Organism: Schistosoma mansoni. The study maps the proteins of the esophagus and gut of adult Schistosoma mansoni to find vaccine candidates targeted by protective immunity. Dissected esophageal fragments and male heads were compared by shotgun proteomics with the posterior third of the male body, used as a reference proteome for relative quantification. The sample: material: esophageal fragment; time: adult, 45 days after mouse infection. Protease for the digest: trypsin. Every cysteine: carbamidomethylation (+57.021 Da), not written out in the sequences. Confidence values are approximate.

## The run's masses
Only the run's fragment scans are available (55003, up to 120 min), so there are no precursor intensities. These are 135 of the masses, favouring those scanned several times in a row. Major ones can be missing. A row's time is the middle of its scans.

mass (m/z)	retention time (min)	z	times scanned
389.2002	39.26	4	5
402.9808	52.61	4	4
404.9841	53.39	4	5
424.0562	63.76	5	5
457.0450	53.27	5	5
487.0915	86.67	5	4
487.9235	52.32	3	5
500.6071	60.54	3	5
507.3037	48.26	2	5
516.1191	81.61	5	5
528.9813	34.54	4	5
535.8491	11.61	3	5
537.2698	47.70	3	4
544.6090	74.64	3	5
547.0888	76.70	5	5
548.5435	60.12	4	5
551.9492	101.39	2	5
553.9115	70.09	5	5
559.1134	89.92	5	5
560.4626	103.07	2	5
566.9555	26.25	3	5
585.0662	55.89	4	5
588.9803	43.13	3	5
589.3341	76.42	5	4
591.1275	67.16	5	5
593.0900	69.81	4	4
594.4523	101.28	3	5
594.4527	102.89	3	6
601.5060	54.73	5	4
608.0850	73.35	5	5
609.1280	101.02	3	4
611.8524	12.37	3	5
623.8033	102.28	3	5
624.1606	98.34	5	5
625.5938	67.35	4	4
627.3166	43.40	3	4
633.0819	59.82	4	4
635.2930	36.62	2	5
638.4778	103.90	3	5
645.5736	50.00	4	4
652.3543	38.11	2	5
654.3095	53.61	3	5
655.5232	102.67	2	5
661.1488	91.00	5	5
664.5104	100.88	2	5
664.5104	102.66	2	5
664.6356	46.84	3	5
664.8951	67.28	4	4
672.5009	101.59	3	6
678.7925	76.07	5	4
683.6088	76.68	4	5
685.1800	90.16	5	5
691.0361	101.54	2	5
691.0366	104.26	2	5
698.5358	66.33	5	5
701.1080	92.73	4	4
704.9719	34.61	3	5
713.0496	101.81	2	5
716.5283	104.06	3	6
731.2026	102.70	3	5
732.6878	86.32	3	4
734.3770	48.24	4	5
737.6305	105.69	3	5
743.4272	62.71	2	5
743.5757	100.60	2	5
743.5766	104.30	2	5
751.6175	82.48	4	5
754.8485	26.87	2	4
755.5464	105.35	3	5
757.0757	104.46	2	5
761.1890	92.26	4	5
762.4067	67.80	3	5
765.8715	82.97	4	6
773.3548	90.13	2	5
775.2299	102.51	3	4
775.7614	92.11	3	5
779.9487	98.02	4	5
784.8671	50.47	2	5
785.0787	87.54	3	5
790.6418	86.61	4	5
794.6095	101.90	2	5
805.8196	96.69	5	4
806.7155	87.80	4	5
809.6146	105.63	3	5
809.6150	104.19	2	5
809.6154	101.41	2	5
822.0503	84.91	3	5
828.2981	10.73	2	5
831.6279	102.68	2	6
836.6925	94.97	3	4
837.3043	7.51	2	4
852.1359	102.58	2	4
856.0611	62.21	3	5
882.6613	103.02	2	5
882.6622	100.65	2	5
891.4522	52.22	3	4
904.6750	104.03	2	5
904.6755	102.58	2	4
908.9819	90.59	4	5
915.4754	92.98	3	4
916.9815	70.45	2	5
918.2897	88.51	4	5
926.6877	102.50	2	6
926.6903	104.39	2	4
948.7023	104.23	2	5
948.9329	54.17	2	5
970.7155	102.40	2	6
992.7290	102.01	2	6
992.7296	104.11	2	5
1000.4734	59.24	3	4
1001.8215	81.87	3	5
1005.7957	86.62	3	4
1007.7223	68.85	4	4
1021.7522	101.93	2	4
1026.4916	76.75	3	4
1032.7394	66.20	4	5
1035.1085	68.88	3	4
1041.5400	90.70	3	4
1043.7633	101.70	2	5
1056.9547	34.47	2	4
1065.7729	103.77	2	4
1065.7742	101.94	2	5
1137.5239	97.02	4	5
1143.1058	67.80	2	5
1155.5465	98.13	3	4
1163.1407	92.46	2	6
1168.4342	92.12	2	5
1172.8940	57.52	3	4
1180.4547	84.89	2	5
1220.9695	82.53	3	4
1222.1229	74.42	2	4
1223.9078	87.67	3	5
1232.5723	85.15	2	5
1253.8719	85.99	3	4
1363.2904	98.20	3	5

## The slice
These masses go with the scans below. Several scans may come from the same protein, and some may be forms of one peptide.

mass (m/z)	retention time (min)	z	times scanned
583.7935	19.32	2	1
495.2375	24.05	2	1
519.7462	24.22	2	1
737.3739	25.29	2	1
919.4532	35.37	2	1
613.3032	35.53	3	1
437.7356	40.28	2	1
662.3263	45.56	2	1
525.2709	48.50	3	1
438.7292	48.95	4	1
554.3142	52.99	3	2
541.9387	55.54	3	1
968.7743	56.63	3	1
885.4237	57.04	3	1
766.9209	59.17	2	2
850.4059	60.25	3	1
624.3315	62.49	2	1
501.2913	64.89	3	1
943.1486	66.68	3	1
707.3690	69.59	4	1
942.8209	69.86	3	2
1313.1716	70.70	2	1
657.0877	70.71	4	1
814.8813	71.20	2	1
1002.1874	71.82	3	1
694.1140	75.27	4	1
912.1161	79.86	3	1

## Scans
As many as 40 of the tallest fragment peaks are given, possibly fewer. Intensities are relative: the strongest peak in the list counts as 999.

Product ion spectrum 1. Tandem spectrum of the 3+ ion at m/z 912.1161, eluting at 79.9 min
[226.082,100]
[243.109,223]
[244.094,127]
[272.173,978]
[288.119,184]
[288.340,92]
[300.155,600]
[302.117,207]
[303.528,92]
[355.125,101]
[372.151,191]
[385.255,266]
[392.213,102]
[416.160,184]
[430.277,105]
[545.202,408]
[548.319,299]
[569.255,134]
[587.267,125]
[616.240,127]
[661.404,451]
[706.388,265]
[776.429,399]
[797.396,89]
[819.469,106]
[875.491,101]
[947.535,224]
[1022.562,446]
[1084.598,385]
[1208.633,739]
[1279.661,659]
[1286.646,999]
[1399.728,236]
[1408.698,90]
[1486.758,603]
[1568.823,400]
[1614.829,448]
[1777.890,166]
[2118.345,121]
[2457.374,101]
Interpretation: DAIADTLDAAYGASISDHQIFEALAR
Confidence in the match: 90%
Assigned peaks: internal ADT at 288.119, b3 at 300.155, y4 at 430.277, b6-18 at 569.255, b6 at 587.267, y6 at 706.388, y7 at 819.469, y8 at 947.535, y9 at 1084.598, y11 at 1286.646, y12 at 1399.728, y13 at 1486.758, y15 at 1614.829, y16 at 1777.890

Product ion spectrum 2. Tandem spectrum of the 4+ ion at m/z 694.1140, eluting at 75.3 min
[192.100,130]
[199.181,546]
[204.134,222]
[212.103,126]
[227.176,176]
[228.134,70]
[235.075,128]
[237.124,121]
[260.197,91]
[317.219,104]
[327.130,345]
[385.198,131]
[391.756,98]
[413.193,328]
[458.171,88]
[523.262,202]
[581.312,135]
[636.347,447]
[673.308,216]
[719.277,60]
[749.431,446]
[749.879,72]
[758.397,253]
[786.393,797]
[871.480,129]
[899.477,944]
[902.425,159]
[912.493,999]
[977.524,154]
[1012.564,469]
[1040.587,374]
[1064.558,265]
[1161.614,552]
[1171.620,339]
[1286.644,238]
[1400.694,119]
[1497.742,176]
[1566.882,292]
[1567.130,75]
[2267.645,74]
Interpretation: GAFHPYILIYTPNDMKYILNYAR
Confidence in the match: 90%
Assigned peaks: internal IL-28 at 199.181, internal PN at 212.103, internal IL at 227.176, internal PND at 327.130, a4 at 385.198, b4 at 413.193, internal PNDM at 458.171, y4 at 523.262, y5 at 636.347, b6 at 673.308, y6 at 749.431, a7 at 758.397, b7 at 786.393, a8 at 871.480, b8 at 899.477, y7 at 912.493, b9 at 1012.564, y8 at 1040.587, y9 at 1171.620, y10 at 1286.644, y11 at 1400.694, y12 at 1497.742
Likely co-fragmented peptide: AGVPSLDNFLDKL (2+), giving b3 at 228.134, y2 at 260.197, y8 at 977.524, y9 at 1064.558, y10 at 1161.614

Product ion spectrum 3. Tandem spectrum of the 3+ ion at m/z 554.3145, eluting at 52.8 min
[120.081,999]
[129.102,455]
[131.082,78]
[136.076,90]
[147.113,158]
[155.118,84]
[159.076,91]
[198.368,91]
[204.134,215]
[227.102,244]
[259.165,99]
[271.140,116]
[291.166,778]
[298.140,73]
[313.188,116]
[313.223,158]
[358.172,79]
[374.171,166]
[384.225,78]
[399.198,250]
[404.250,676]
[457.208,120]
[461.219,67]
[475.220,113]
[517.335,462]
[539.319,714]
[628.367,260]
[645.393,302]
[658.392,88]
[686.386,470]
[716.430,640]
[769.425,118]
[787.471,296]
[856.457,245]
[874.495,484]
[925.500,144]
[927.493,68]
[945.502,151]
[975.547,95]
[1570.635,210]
Interpretation: KLAPEFTSAAQIISGK
Confidence in the match: 99%
Assigned peaks: imm. F at 120.081, y1-18 at 129.102, internal SA-28 at 131.082, y1 at 147.113, internal SA at 159.076, y2 at 204.134, internal PE at 227.102, internal AAQ at 271.140, y3 at 291.166, internal APE at 298.140, internal AQI at 313.188, b3 at 313.223, internal SAAQ at 358.172, internal PEF at 374.171, internal AAQI at 384.225, y4 at 404.250, internal PEFT at 475.220, y5 at 517.335, b5 at 539.319, y6-17 at 628.367, y6 at 645.393, a6 at 658.392, b6 at 686.386, y7 at 716.430, b7-18 at 769.425, y8 at 787.471, b8-18 at 856.457, y9 at 874.495, b9-18 at 927.493, b9 at 945.502, y10 at 975.547

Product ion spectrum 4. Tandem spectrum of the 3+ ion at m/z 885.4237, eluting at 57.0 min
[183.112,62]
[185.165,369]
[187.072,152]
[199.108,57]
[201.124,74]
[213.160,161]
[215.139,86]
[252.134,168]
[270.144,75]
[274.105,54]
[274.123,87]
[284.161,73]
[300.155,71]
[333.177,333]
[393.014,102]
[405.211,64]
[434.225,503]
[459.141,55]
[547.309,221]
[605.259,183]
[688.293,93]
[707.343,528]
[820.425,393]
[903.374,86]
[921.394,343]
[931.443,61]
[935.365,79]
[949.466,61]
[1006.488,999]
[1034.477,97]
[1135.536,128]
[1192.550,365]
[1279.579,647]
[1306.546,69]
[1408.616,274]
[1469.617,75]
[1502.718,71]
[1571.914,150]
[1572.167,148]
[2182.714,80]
Interpretation: LVPTAYGDTSQLESGEGELCITGEK
Confidence in the match: 99%
Assigned peaks: a2 at 185.165, internal GE at 187.072, internal PT at 199.108, b2 at 213.160, internal IT at 215.139, internal PTA-18 at 252.134, internal PTA at 270.144, internal GDT at 274.105, internal LC at 274.123, internal GEL at 300.155, y3 at 333.177, y4 at 434.225, y5 at 547.309, internal PTAYGD at 605.259, y6 at 707.343, y7 at 820.425, y8 at 949.466, y9 at 1006.488, y10 at 1135.536, y11 at 1192.550, y12 at 1279.579, y13 at 1408.616

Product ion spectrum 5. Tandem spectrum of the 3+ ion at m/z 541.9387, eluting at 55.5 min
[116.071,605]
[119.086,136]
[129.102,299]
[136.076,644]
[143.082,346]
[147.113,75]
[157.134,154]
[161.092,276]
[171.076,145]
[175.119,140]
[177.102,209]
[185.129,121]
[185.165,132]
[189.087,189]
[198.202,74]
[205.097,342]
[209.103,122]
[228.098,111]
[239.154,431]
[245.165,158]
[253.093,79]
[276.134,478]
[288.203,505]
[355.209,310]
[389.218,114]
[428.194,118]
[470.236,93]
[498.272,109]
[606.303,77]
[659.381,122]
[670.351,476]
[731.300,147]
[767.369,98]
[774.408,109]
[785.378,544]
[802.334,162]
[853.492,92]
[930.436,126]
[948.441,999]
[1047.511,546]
Interpretation: STGFALVYDSLDHAK
Confidence in the match: 99%
Assigned peaks: y1-18 at 129.102, imm. Y at 136.076, y1 at 147.113, internal AL-28 at 157.134, a2 at 161.092, b2-18 at 171.076, internal GF-28 at 177.102, internal AL at 185.129, b2 at 189.087, internal GF at 205.097, internal HA at 209.103, b3-18 at 228.098, internal DH at 253.093, internal GFA at 276.134, y3 at 355.209, internal GFAL at 389.218, y4 at 470.236, y6 at 670.351, y7-18 at 767.369, y7 at 785.378, y8-18 at 930.436, y8 at 948.441, y9 at 1047.511

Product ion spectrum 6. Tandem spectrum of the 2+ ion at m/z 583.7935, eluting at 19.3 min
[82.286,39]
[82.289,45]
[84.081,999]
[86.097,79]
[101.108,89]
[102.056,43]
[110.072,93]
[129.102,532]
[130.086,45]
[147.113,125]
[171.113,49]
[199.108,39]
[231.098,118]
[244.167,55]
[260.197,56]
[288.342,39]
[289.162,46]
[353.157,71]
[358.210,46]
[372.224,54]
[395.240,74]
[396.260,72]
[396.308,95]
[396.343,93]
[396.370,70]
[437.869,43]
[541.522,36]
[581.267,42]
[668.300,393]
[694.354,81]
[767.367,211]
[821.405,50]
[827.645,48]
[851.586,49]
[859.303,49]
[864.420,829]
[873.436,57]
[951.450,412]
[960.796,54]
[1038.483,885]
Interpretation: KSSPVSYEGGR
Confidence in the match: 99%
Assigned peaks: imm. K-17 at 84.081, a1 at 101.108, imm. E at 102.056, b2-17 at 199.108, y3 at 289.162, y5 at 581.267, y6 at 668.300, y7 at 767.367, y8 at 864.420, y9 at 951.450, y10 at 1038.483

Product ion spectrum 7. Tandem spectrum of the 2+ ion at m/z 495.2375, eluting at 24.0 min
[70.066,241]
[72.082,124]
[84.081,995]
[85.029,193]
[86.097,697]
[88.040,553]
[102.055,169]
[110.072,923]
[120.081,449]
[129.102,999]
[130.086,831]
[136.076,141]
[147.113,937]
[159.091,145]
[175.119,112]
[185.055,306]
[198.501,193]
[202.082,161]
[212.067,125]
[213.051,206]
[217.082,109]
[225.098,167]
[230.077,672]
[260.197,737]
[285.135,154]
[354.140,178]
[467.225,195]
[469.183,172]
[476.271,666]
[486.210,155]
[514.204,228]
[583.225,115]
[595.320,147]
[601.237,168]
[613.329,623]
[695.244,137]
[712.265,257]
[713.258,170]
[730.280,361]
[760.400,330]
Interpretation: DNFHSELK
Confidence in the match: 99%
Assigned peaks: imm. K-17 at 84.081, imm. L/I at 86.097, a1 at 88.040, imm. E at 102.055, imm. H at 110.072, imm. F at 120.081, y1-18 at 129.102, y1-17 at 130.086, y1 at 147.113, a2 at 202.082, b2-18 at 212.067, b2-17 at 213.051, internal SE at 217.082, internal HS at 225.098, b2 at 230.077, y2 at 260.197, internal FH at 285.135, internal HSE at 354.140, internal HSEL at 467.225, y4 at 476.271, a4 at 486.210, b4 at 514.204, b5-18 at 583.225, y5-18 at 595.320, b5 at 601.237, y5 at 613.329, b6-18 at 712.265, b6-17 at 713.258, b6 at 730.280, y6 at 760.400

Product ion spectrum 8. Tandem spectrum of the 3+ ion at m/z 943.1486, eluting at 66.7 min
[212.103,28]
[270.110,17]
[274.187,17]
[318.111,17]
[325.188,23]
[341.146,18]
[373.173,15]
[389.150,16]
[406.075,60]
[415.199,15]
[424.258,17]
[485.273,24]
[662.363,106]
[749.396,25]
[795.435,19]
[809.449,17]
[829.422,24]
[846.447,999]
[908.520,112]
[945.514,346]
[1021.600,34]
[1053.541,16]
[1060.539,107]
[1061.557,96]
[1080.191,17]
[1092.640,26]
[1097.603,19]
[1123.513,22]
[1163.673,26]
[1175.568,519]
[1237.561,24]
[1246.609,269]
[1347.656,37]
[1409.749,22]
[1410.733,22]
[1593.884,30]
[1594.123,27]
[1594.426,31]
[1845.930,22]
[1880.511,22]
Interpretation: LKNEPNLVLAAMDATAN[Deamidated]DVPSPYQVR
Confidence in the match: 99%
Assigned peaks: internal PN at 212.103, y2 at 274.187, internal AMD at 318.111, internal PNL at 325.188, internal NEP at 341.146, internal AAMD at 389.150, internal PNLV at 424.258, b4 at 485.273, y5 at 662.363, y6 at 749.396, b7 at 809.449, y7-17 at 829.422, y7 at 846.447, b8 at 908.520, y8 at 945.514, b9 at 1021.600, y9 at 1060.539, b10 at 1092.640, b11 at 1163.673, y10 at 1175.568, y11 at 1246.609, y12 at 1347.656, b13 at 1409.749

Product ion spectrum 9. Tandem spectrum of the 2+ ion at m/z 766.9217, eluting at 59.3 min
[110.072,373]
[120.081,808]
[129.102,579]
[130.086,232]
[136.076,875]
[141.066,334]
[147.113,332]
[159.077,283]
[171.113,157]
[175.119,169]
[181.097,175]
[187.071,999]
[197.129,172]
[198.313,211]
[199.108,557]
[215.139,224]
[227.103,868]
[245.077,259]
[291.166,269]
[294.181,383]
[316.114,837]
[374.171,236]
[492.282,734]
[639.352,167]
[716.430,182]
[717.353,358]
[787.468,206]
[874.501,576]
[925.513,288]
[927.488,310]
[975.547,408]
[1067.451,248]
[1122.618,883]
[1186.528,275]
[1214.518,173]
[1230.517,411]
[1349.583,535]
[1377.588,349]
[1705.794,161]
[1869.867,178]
Compared with scan 3, the neutral mass is about 128.09 Da lighter. Shared peaks include that scan's y1, y3, y7, y8, y9 and y10.
Interpretation: LAPEFTSAAQIISGK
Confidence in the match: 99%
Assigned peaks: imm. F at 120.081, y1-18 at 129.102, y1-17 at 130.086, y1 at 147.113, y3 at 291.166, internal PEF at 374.171, y7 at 716.430, y8 at 787.468, y9 at 874.501, y10 at 975.547, y11 at 1122.618
Likely co-fragmented peptide: ADEIYYGNERDFANFPTFK (3+), giving b2 at 187.071, y2 at 294.181, b3 at 316.114, y4 at 492.282, y5 at 639.352, y14 at 1705.794

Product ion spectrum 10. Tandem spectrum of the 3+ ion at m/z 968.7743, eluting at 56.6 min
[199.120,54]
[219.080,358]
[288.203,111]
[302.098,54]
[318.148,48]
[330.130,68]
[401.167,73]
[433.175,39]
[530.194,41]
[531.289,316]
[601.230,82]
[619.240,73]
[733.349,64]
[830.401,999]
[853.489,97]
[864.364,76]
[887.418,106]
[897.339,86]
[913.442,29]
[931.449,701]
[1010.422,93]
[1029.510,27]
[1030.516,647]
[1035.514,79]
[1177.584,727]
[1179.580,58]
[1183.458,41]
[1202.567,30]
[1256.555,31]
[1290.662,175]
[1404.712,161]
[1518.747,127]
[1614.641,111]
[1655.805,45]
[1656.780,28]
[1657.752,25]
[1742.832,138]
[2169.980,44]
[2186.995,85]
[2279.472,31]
Interpretation: SMVDDAVFCHSHNNLFVTPSDNELR
Confidence in the match: 99%
Assigned peaks: b2 at 219.080, y2 at 288.203, internal DDA at 302.098, b3 at 318.148, internal VDD at 330.130, internal VDDA at 401.167, b4 at 433.175, b5-18 at 530.194, y4 at 531.289, b6-18 at 601.230, b6 at 619.240, y6 at 733.349, y7 at 830.401, b15(2+) at 864.364, y8-18 at 913.442, y8 at 931.449, y9 at 1030.516, y10 at 1177.584, y11 at 1290.662, y12 at 1404.712, y13 at 1518.747, b14 at 1614.641, y14 at 1655.805, y15 at 1742.832, y18-17 at 2169.980, y18 at 2186.995

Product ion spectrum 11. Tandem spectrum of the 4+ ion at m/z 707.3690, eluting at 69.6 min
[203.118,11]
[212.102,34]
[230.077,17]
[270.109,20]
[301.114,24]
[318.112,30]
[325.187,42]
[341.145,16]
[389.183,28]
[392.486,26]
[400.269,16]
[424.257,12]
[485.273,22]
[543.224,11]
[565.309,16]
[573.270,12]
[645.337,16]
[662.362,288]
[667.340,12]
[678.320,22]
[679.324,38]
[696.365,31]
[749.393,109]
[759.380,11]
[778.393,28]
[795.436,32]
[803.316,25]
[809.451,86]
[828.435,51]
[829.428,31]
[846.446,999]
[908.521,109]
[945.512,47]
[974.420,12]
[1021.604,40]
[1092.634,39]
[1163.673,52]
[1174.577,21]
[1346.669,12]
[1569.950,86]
Against scan 8, this peptide measures about 0.98 Da lighter. The peaks in common include that scan's b8, b9, b10, b11, y5, y6, y7 and y8. Moved by the same mass: that scan's y10 to 1174.577, y12 to 1346.669.
Interpretation: LKNEPNLVLAAMDATANDVPSPYQVR
Confidence in the match: 99%
Assigned peaks: internal PN at 212.102, internal ND at 230.077, internal AND at 301.114, internal AMD at 318.112, internal PNL at 325.187, internal NEP at 341.145, internal PYQ at 389.183, internal PNLV at 424.257, b4 at 485.273, y4 at 565.309, internal PSPYQ at 573.270, y5-17 at 645.337, y5 at 662.362, b6 at 696.365, y6 at 749.393, b7 at 809.451, y7-18 at 828.435, y7 at 846.446, b8 at 908.521, y8 at 945.512, b9 at 1021.604, b10 at 1092.634, b11 at 1163.673, y10 at 1174.577, y12 at 1346.669

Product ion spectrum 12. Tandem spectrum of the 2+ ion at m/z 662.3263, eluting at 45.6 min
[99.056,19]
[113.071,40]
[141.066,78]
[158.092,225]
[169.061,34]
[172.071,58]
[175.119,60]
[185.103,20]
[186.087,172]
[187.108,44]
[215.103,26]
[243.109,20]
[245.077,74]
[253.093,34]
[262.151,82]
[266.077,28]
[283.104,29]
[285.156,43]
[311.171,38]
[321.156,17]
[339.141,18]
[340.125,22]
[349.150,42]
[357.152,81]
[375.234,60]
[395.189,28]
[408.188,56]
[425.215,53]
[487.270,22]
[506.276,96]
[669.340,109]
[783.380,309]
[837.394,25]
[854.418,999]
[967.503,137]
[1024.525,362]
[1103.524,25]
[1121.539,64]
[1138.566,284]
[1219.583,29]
Interpretation: NANGIANYMISR
Confidence in the match: 99%
Assigned peaks: a2 at 158.092, b2-17 at 169.061, internal NG at 172.071, y1 at 175.119, b2 at 186.087, internal ANG at 243.109, y2 at 262.151, b3-17 at 283.104, internal NGI at 285.156, b4-18 at 339.141, b4-17 at 340.125, internal ANY at 349.150, b4 at 357.152, y3 at 375.234, y4 at 506.276, y5 at 669.340, y6 at 783.380, y7-17 at 837.394, y7 at 854.418, y8 at 967.503, y9 at 1024.525, y10-17 at 1121.539, y10 at 1138.566

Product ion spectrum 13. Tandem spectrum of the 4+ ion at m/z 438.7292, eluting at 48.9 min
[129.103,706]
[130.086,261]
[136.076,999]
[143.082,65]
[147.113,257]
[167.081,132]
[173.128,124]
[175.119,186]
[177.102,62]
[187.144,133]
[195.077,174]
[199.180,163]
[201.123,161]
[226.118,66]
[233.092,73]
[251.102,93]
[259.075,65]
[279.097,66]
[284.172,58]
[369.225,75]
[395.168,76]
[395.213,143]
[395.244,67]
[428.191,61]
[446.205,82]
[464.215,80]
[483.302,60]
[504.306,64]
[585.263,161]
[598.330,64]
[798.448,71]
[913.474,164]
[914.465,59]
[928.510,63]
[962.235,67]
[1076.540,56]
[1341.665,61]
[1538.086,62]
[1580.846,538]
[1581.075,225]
Against scan 5, the neutral mass is about 128.09 Da heavier. The peaks in common include scan 5's y1. Shifted by that mass: scan 5's y3 to 483.302 (y4 here), y4 to 598.330 (y5 here), y6 to 798.448 (y7 here), y7 to 913.474 (y8 here), y8 to 1076.540 (y9 here).
Interpretation: STGFALVYDSLDHAKK
Confidence in the match: 90%
Assigned peaks: y1-18 at 129.103, y1-17 at 130.086, imm. Y at 136.076, y1 at 147.113, b5-18 at 446.205, b5 at 464.215, y4 at 483.302, y5 at 598.330, y7 at 798.448, y8 at 913.474, y9 at 1076.540

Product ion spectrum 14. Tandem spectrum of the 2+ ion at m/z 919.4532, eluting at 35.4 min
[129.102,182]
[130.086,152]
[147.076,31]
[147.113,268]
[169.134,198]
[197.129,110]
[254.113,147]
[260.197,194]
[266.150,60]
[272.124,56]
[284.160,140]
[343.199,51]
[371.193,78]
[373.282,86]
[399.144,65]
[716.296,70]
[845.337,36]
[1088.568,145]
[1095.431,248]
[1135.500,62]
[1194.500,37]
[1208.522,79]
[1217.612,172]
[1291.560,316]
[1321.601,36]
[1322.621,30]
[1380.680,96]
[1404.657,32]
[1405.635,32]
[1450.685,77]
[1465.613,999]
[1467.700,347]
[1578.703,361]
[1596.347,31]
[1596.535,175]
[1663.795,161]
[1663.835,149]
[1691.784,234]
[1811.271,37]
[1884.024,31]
Interpretation: SSPVSYEGGRDTNDIIK
Confidence in the match: 99%
Assigned peaks: y1-18 at 129.102, y1-17 at 130.086, a2 at 147.076, y1 at 147.113, internal PV-28 at 169.134, internal PV at 197.129, b3-18 at 254.113, y2 at 260.197, internal SPV-18 at 266.150, b3 at 272.124, internal SPV at 284.160, a4 at 343.199, b4 at 371.193, y3 at 373.282, y10 at 1088.568, b11 at 1135.500, y11 at 1217.612, y12 at 1380.680, y13-17 at 1450.685, b14 at 1465.613, y13 at 1467.700, b15 at 1578.703, a16 at 1663.795, y15 at 1663.835, b16 at 1691.784

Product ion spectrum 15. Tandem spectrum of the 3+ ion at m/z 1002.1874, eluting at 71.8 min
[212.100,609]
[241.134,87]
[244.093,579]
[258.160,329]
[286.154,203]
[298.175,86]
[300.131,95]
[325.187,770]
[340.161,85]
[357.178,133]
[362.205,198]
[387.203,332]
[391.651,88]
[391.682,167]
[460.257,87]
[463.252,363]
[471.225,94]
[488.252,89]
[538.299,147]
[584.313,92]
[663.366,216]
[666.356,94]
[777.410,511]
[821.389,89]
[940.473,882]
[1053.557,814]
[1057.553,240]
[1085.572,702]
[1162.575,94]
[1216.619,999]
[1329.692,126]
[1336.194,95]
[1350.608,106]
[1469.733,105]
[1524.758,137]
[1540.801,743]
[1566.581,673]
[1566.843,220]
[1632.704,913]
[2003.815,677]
Interpretation: WVTPVQNVQNGQLPNLYLYNSLTSQK
Confidence in the match: 90%
Assigned peaks: a2 at 258.160, b2 at 286.154, internal VTP at 298.175, internal QNG at 300.131, internal PVQ at 325.187, y3 at 362.205, b3 at 387.203, y4 at 463.252, internal PNLY at 488.252, internal PVQNV at 538.299, y6 at 663.366, internal PVQNVQ at 666.356, y7 at 777.410, y8 at 940.473, y9 at 1053.557, y10 at 1216.619, y13 at 1540.801

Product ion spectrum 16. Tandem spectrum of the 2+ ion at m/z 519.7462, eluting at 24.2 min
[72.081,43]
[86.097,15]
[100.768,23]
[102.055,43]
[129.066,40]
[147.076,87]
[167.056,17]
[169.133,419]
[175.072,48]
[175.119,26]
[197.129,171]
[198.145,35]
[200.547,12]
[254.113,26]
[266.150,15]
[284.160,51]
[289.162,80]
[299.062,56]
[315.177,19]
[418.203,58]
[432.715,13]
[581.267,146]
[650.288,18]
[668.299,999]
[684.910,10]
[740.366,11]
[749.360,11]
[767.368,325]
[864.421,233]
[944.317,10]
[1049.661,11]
Against scan 6, this peptide measures about 128.09 Da lighter. The peaks in common include scan 6's y3, y5, y6, y7 and y8.
Interpretation: SSPVSYEGGR
Confidence in the match: 99%
Assigned peaks: imm. V at 72.081, imm. E at 102.055, a2 at 147.076, internal PV-28 at 169.133, b2 at 175.072, y1 at 175.119, internal PV at 197.129, b3-18 at 254.113, internal SPV-18 at 266.150, internal SPV at 284.160, y3 at 289.162, y4 at 418.203, y8(2+) at 432.715, y5 at 581.267, y6-18 at 650.288, y6 at 668.299, y7-18 at 749.360, y7 at 767.368, y8 at 864.421

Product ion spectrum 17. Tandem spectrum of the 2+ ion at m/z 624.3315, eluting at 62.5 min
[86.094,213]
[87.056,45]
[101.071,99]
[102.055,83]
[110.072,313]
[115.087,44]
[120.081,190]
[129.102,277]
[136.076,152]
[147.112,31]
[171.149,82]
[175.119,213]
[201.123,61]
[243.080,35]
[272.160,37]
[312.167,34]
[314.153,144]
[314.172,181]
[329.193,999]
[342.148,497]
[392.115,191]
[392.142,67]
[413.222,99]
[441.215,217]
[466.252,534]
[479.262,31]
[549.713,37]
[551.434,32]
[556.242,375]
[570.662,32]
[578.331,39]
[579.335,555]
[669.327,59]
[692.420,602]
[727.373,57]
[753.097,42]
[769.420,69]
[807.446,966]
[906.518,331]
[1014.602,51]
Interpretation: [Gln->pyro-Glu]-QMVVDILHPGR
Confidence in the match: 99%
Assigned peaks: imm. L/I at 86.094, imm. Q at 101.071, imm. H at 110.072, y1 at 175.119, b2 at 243.080, y3-17 at 312.167, a3 at 314.153, internal VVD at 314.172, y3 at 329.193, b3 at 342.148, a4 at 413.222, b4 at 441.215, y4 at 466.252, internal DILH at 479.262, b5 at 556.242, y5 at 579.335, b6 at 669.327, y6 at 692.420, y7 at 807.446, y8 at 906.518

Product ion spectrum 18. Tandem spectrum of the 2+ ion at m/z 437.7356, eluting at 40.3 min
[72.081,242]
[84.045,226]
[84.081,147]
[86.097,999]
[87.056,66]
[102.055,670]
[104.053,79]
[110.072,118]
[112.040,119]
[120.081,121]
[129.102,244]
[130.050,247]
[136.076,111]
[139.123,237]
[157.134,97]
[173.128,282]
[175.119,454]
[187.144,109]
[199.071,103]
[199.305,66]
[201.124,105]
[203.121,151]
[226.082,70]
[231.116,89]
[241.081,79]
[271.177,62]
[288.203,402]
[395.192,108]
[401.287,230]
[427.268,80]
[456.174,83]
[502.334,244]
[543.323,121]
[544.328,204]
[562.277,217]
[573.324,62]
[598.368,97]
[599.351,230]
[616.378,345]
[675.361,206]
Interpretation: [Acetyl]-SENTLIR
Confidence in the match: 99%
Assigned peaks: imm. E-18 at 84.045, imm. L/I at 86.097, imm. N at 87.056, a1 at 102.055, b1 at 130.050, y1 at 175.119, b2-18 at 241.081, y2-17 at 271.177, y2 at 288.203, y3 at 401.287, b4-18 at 456.174, y4 at 502.334, y5-18 at 598.368, y5-17 at 599.351, y5 at 616.378

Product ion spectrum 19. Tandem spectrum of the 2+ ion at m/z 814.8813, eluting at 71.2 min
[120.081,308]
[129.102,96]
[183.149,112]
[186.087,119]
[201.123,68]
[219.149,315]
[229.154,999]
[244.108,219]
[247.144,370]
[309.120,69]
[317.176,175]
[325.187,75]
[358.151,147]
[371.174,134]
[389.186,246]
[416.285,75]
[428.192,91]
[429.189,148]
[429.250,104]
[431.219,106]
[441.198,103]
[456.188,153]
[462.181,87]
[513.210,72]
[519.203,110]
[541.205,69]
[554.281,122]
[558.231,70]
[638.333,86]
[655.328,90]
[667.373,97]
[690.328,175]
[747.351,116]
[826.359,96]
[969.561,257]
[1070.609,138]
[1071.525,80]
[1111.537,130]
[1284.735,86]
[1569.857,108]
Interpretation: GWNAEPINGPGFCPL
Confidence in the match: 99%
Assigned peaks: imm. F at 120.081, internal NA at 186.087, y2 at 229.154, b2 at 244.108, internal PIN at 325.187, b3 at 358.151, y3-18 at 371.174, y3 at 389.186, b4 at 429.189, internal PGFC at 462.181, b5-17 at 541.205, b5 at 558.231, y6 at 690.328, y7 at 747.351, y10 at 1071.525
Likely co-fragmented peptide: FVVTITPDEVIIVGK (2+), giving b2 at 247.144, y4 at 416.285, y9 at 969.561, y10 at 1070.609, y12 at 1284.735

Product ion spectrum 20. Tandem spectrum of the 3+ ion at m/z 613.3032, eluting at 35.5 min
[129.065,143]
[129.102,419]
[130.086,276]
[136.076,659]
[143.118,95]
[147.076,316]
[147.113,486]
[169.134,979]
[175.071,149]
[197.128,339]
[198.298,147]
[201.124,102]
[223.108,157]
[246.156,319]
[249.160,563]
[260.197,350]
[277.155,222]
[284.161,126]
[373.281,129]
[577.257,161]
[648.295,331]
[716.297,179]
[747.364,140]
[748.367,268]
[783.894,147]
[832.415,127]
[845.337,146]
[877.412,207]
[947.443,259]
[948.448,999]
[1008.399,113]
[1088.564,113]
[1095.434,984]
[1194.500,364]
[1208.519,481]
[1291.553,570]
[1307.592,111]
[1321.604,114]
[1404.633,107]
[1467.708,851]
Same neutral mass as scan 14, in a different charge state and at about the same time. Shared peaks include that scan's y1, y2, y3, y10 and y13.
Interpretation: SSPVSYEGGRDTNDIIK
Confidence in the match: 90%
Assigned peaks: y1-18 at 129.102, y1-17 at 130.086, imm. Y at 136.076, a2 at 147.076, y1 at 147.113, b2 at 175.071, y2 at 260.197, internal SPV at 284.161, y3 at 373.281, y14(2+) at 783.894, y15(2+) at 832.415, y10 at 1088.564, y13 at 1467.708
Likely co-fragmented peptide: YLAEVATDDAR (2+), giving y2 at 246.156, b2 at 277.155, y5 at 577.257, y6 at 648.295, y7 at 747.364, y9 at 947.443

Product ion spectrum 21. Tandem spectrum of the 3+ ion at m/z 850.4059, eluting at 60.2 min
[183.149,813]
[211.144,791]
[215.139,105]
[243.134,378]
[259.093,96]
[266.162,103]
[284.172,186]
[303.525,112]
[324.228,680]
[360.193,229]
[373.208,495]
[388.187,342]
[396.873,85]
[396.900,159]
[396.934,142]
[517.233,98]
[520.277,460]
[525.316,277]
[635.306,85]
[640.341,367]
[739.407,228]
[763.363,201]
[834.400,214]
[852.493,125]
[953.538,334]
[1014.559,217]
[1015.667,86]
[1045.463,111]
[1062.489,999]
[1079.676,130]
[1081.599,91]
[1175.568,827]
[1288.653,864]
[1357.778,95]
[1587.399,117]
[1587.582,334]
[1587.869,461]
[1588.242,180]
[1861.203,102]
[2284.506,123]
Interpretation: [Gln->pyro-Glu]-QYLEETEDSDFKQTLVDIQHK
Confidence in the match: 90%
Assigned peaks: y2-18 at 266.162, y2 at 284.172, a3 at 360.193, b3 at 388.187, b4 at 517.233, y4 at 525.316, y5 at 640.341, y6 at 739.407, y7 at 852.493, y8 at 953.538, y9 at 1081.599
Likely co-fragmented peptide: SIPILINNAGADFPEK (2+), giving y3 at 373.208, y4 at 520.277, y5 at 635.306, y7 at 763.363, y8 at 834.400, y10 at 1062.489, y11 at 1175.568, y12 at 1288.653

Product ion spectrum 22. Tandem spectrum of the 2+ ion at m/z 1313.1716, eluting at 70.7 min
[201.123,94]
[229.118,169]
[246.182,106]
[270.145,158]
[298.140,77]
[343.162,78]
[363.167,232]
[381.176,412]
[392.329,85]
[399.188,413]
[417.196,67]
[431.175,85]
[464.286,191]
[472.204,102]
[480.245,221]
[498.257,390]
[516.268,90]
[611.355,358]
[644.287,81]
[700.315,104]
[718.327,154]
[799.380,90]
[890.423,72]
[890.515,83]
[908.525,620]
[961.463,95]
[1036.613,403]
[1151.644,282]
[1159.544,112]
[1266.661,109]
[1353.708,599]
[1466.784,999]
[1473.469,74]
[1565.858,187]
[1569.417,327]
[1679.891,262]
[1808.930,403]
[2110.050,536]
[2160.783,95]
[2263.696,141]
Interpretation: EVSTVSDVENVLSDDKPTVFAFVK
Confidence in the match: 99%
Assigned peaks: a2 at 201.123, b2 at 229.118, y2 at 246.182, b3-18 at 298.140, internal VEN at 343.162, b4-18 at 399.188, b4 at 417.196, internal SDVE at 431.175, y4 at 464.286, b5-18 at 498.257, b5 at 516.268, y5 at 611.355, b7-18 at 700.315, b7 at 718.327, b8-18 at 799.380, y8-18 at 890.515, y8 at 908.525, y9 at 1036.613, y10 at 1151.644, b11 at 1159.544, y11 at 1266.661, y12 at 1353.708, y13 at 1466.784, y14 at 1565.858, y15 at 1679.891, y16 at 1808.930, y19 at 2110.050

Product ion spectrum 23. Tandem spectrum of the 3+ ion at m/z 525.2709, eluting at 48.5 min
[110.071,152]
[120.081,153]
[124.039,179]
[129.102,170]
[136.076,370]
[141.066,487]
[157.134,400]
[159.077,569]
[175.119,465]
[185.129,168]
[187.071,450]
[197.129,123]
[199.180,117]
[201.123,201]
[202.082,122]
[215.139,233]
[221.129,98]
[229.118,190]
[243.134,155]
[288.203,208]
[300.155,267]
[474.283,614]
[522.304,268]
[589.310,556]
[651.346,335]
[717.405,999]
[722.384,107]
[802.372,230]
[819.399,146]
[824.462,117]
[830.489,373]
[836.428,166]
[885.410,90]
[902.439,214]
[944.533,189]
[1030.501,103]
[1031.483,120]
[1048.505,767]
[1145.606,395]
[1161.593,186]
Interpretation: GELESNNIKDWIR
Confidence in the match: 99%
Assigned peaks: a2 at 159.077, y1 at 175.119, b2 at 187.071, internal SN at 202.082, internal EL-28 at 215.139, internal EL at 243.134, y2 at 288.203, b3 at 300.155, y3 at 474.283, y4 at 589.310, y5 at 717.405, y6 at 830.489, y7 at 944.533, y9 at 1145.606

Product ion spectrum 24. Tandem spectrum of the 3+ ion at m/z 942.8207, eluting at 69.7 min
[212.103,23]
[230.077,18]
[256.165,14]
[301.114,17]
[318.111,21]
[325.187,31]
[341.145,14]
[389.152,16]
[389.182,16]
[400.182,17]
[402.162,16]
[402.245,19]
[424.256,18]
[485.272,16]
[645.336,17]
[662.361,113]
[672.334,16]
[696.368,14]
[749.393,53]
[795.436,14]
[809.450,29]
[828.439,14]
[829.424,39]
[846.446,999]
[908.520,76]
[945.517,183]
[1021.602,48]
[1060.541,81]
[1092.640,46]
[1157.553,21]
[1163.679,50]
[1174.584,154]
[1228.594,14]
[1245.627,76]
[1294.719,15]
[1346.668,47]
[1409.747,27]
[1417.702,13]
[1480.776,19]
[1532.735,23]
The same neutral mass as scan 11, at another charge and at about the same time. The peaks in common include that scan's b10, b11, y5, y6, y7, y8, y10 and y12.
Interpretation: LKNEPNLVLAAMDATANDVPSPYQVR
Confidence in the match: 99%
Assigned peaks: internal PN at 212.103, internal ND at 230.077, internal LAA at 256.165, internal AND at 301.114, internal AMD at 318.111, internal PNL at 325.187, internal NEP at 341.145, internal AAMD at 389.152, internal PYQ at 389.182, internal ANDV at 400.182, internal TAND at 402.162, y3 at 402.245, internal PNLV at 424.256, b4 at 485.272, y5-17 at 645.336, y5 at 662.361, internal PSPYQV at 672.334, b6 at 696.368, y6 at 749.393, b7 at 809.450, y7-18 at 828.439, y7-17 at 829.424, y7 at 846.446, b8 at 908.520, y8 at 945.517, b9 at 1021.602, y9 at 1060.541, b10 at 1092.640, y10-17 at 1157.553, b11 at 1163.679, y10 at 1174.584, y11-17 at 1228.594, y11 at 1245.627, b12 at 1294.719, y12 at 1346.668, b13 at 1409.747, y13 at 1417.702, b14 at 1480.776, y14 at 1532.735

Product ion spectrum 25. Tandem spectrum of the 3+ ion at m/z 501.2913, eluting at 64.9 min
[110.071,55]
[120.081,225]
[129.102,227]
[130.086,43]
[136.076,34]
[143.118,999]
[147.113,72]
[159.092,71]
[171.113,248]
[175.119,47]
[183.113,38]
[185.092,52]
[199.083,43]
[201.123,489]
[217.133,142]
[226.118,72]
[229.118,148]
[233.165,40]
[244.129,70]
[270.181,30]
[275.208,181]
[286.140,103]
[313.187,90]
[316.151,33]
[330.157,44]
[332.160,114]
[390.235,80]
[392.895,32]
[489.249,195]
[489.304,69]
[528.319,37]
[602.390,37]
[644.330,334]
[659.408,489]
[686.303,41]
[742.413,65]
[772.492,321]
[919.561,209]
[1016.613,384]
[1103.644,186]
Interpretation: GLDISPFIGLVDKK
Confidence in the match: 99%
Assigned peaks: imm. F at 120.081, y1-18 at 129.102, y1-17 at 130.086, a2 at 143.118, y1 at 147.113, b2 at 171.113, internal IS-18 at 183.113, internal SP at 185.092, internal IS at 201.123, internal LD at 229.118, internal DK at 244.129, internal GLV at 270.181, y2 at 275.208, b3 at 286.140, internal DIS at 316.151, internal SPF at 332.160, y3 at 390.235, y4 at 489.304, internal PFIGL at 528.319, y5 at 602.390, y6 at 659.408, y7 at 772.492, y8 at 919.561, y9 at 1016.613, y10 at 1103.644

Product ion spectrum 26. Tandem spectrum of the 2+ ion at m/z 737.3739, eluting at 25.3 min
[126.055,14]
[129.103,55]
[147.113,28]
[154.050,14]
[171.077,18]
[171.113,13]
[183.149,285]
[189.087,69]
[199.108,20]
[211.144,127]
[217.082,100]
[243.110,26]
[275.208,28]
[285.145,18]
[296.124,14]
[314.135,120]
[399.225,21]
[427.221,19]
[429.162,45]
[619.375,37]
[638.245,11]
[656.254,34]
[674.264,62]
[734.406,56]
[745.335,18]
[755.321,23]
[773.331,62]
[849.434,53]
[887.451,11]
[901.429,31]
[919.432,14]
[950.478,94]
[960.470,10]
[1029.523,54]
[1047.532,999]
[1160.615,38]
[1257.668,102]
Interpretation: SEPLPTDDSSAVKK
Confidence in the match: 99%
Assigned peaks: y1-18 at 129.103, y1 at 147.113, internal AV at 171.113, internal PL-28 at 183.149, a2 at 189.087, internal PT at 199.108, internal PL at 211.144, b2 at 217.082, y2 at 275.208, b3-18 at 296.124, b3 at 314.135, a4 at 399.225, b4 at 427.221, internal PTDD at 429.162, y6 at 619.375, y7 at 734.406, y8 at 849.434, y9 at 950.478, y10-18 at 1029.523, y10 at 1047.532, y11 at 1160.615, y12 at 1257.668

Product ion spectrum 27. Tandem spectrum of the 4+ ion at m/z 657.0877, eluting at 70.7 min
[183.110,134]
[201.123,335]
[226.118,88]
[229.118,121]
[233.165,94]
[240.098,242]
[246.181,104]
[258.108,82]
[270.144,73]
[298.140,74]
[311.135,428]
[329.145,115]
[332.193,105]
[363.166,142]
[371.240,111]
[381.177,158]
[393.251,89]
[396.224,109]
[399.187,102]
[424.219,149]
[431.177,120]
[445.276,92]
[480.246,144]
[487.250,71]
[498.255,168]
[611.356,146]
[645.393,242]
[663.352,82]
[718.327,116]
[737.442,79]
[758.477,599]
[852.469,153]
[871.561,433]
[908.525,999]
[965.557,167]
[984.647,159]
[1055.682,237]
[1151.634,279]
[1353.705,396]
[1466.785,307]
Same neutral mass as scan 22, at another charge and at about the same time. The peaks in common include that scan's b2, b7, y2, y5, y8, y12 and y13.
Interpretation: EVSTVSDVENVLSDDKPTVFAFVK
Confidence in the match: 90%
Assigned peaks: a2 at 201.123, b2 at 229.118, y2 at 246.181, b3-18 at 298.140, y3 at 393.251, b4-18 at 399.187, internal SDVE at 431.177, b5-18 at 498.255, y5 at 611.356, internal PTVFAF at 663.352, b7 at 718.327, y8 at 908.525, y12 at 1353.705, y13 at 1466.785
Likely co-fragmented peptide: EQALILSLLNAK (2+), giving b2 at 258.108, b3 at 329.145, y3 at 332.193, y4 at 445.276, y6 at 645.393, y7 at 758.477, y8 at 871.561, y9 at 984.647, y10 at 1055.682

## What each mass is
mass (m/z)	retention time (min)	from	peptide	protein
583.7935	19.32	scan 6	KSSPVSYEGGR	Probable protein disulfide-isomerase ER-60 (P38658)
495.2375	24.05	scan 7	DNFHSELK	Probable protein disulfide-isomerase ER-60 (P38658)
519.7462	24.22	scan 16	SSPVSYEGGR	Probable protein disulfide-isomerase ER-60 (P38658)
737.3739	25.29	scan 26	SEPLPTDDSSAVKK	Probable protein disulfide-isomerase ER-60 (P38658)
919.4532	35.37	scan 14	SSPVSYEGGRDTNDIIK	Probable protein disulfide-isomerase ER-60 (P38658)
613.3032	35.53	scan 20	SSPVSYEGGRDTNDIIK	Probable protein disulfide-isomerase ER-60 (P38658)
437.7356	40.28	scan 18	[Acetyl]-SENTLIR	40S ribosomal protein S24 (G4VLN8)
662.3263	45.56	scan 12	NANGIANYMISR	Probable protein disulfide-isomerase ER-60 (P38658)
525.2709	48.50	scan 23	GELESNNIKDWIR	Probable protein disulfide-isomerase ER-60 (P38658)
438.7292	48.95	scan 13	STGFALVYDSLDHAKK	40S ribosomal protein S24 (G4VLN8)
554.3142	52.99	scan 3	KLAPEFTSAAQIISGK	Probable protein disulfide-isomerase ER-60 (P38658)
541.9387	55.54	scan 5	STGFALVYDSLDHAK	40S ribosomal protein S24 (G4VLN8)
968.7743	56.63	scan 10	SMVDDAVFCHSHNNLFVTPSDNELR	Probable protein disulfide-isomerase ER-60 (P38658)
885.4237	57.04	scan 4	LVPTAYGDTSQLESGEGELCITGEK	cysteine--tRNA ligase (A0A3Q0KSS9)
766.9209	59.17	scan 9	LAPEFTSAAQIISGK	Probable protein disulfide-isomerase ER-60 (P38658)
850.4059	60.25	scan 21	[Gln->pyro-Glu]-QYLEETEDSDFKQTLVDIQHK	cysteine--tRNA ligase (A0A3Q0KSS9)
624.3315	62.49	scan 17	[Gln->pyro-Glu]-QMVVDILHPGR	40S ribosomal protein S24 (G4VLN8)
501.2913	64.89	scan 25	GLDISPFIGLVDKK	cysteine--tRNA ligase (A0A3Q0KSS9)
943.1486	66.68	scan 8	LKNEPNLVLAAMDATAN[Deamidated]DVPSPYQVR	a variant or close relative of Probable protein disulfide-isomerase ER-60 (P38658)
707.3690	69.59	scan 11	LKNEPNLVLAAMDATANDVPSPYQVR	a variant or close relative of Probable protein disulfide-isomerase ER-60 (P38658)
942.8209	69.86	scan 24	LKNEPNLVLAAMDATANDVPSPYQVR	a variant or close relative of Probable protein disulfide-isomerase ER-60 (P38658)
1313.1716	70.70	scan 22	EVSTVSDVENVLSDDKPTVFAFVK	Probable protein disulfide-isomerase ER-60 (P38658)
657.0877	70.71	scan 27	EVSTVSDVENVLSDDKPTVFAFVK	Probable protein disulfide-isomerase ER-60 (P38658)
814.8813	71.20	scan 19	GWNAEPINGPGFCPL	Beta-hexosaminidase (G4VHP9)
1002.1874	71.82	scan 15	WVTPVQNVQNGQLPNLYLYNSLTSQK	cysteine--tRNA ligase (A0A3Q0KSS9)
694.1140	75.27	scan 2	GAFHPYILIYTPNDMKYILNYAR	Beta-hexosaminidase (G4VHP9)
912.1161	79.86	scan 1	DAIADTLDAAYGASISDHQIFEALAR	cysteine--tRNA ligase (A0A3Q0KSS9)

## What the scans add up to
- Scans 1, 4, 15, 21 and 25: 5 peptides of cysteine--tRNA ligase (A0A3Q0KSS9). These scans cover residues 38-63, 207-232, 302-326, 493-513 and 779-792 of its 880 residues.
- Scans 2 and 19: 2 peptides of Beta-hexosaminidase (G4VHP9). These scans cover residues 223-245 and 510-524 of its 524 residues.
- Scans 3, 6, 7, 8, 9, 10, 11, 12, 14, 16, 20, 22, 23, 24, 26 and 27: 12 peptides of Probable protein disulfide-isomerase ER-60 (P38658) or of its close relatives.
- Scans 5, 13, 17 and 18: 4 peptides of 40S ribosomal protein S24 (G4VLN8). These scans cover residues 2-8, 22-32 and 69-84 of its 129 residues.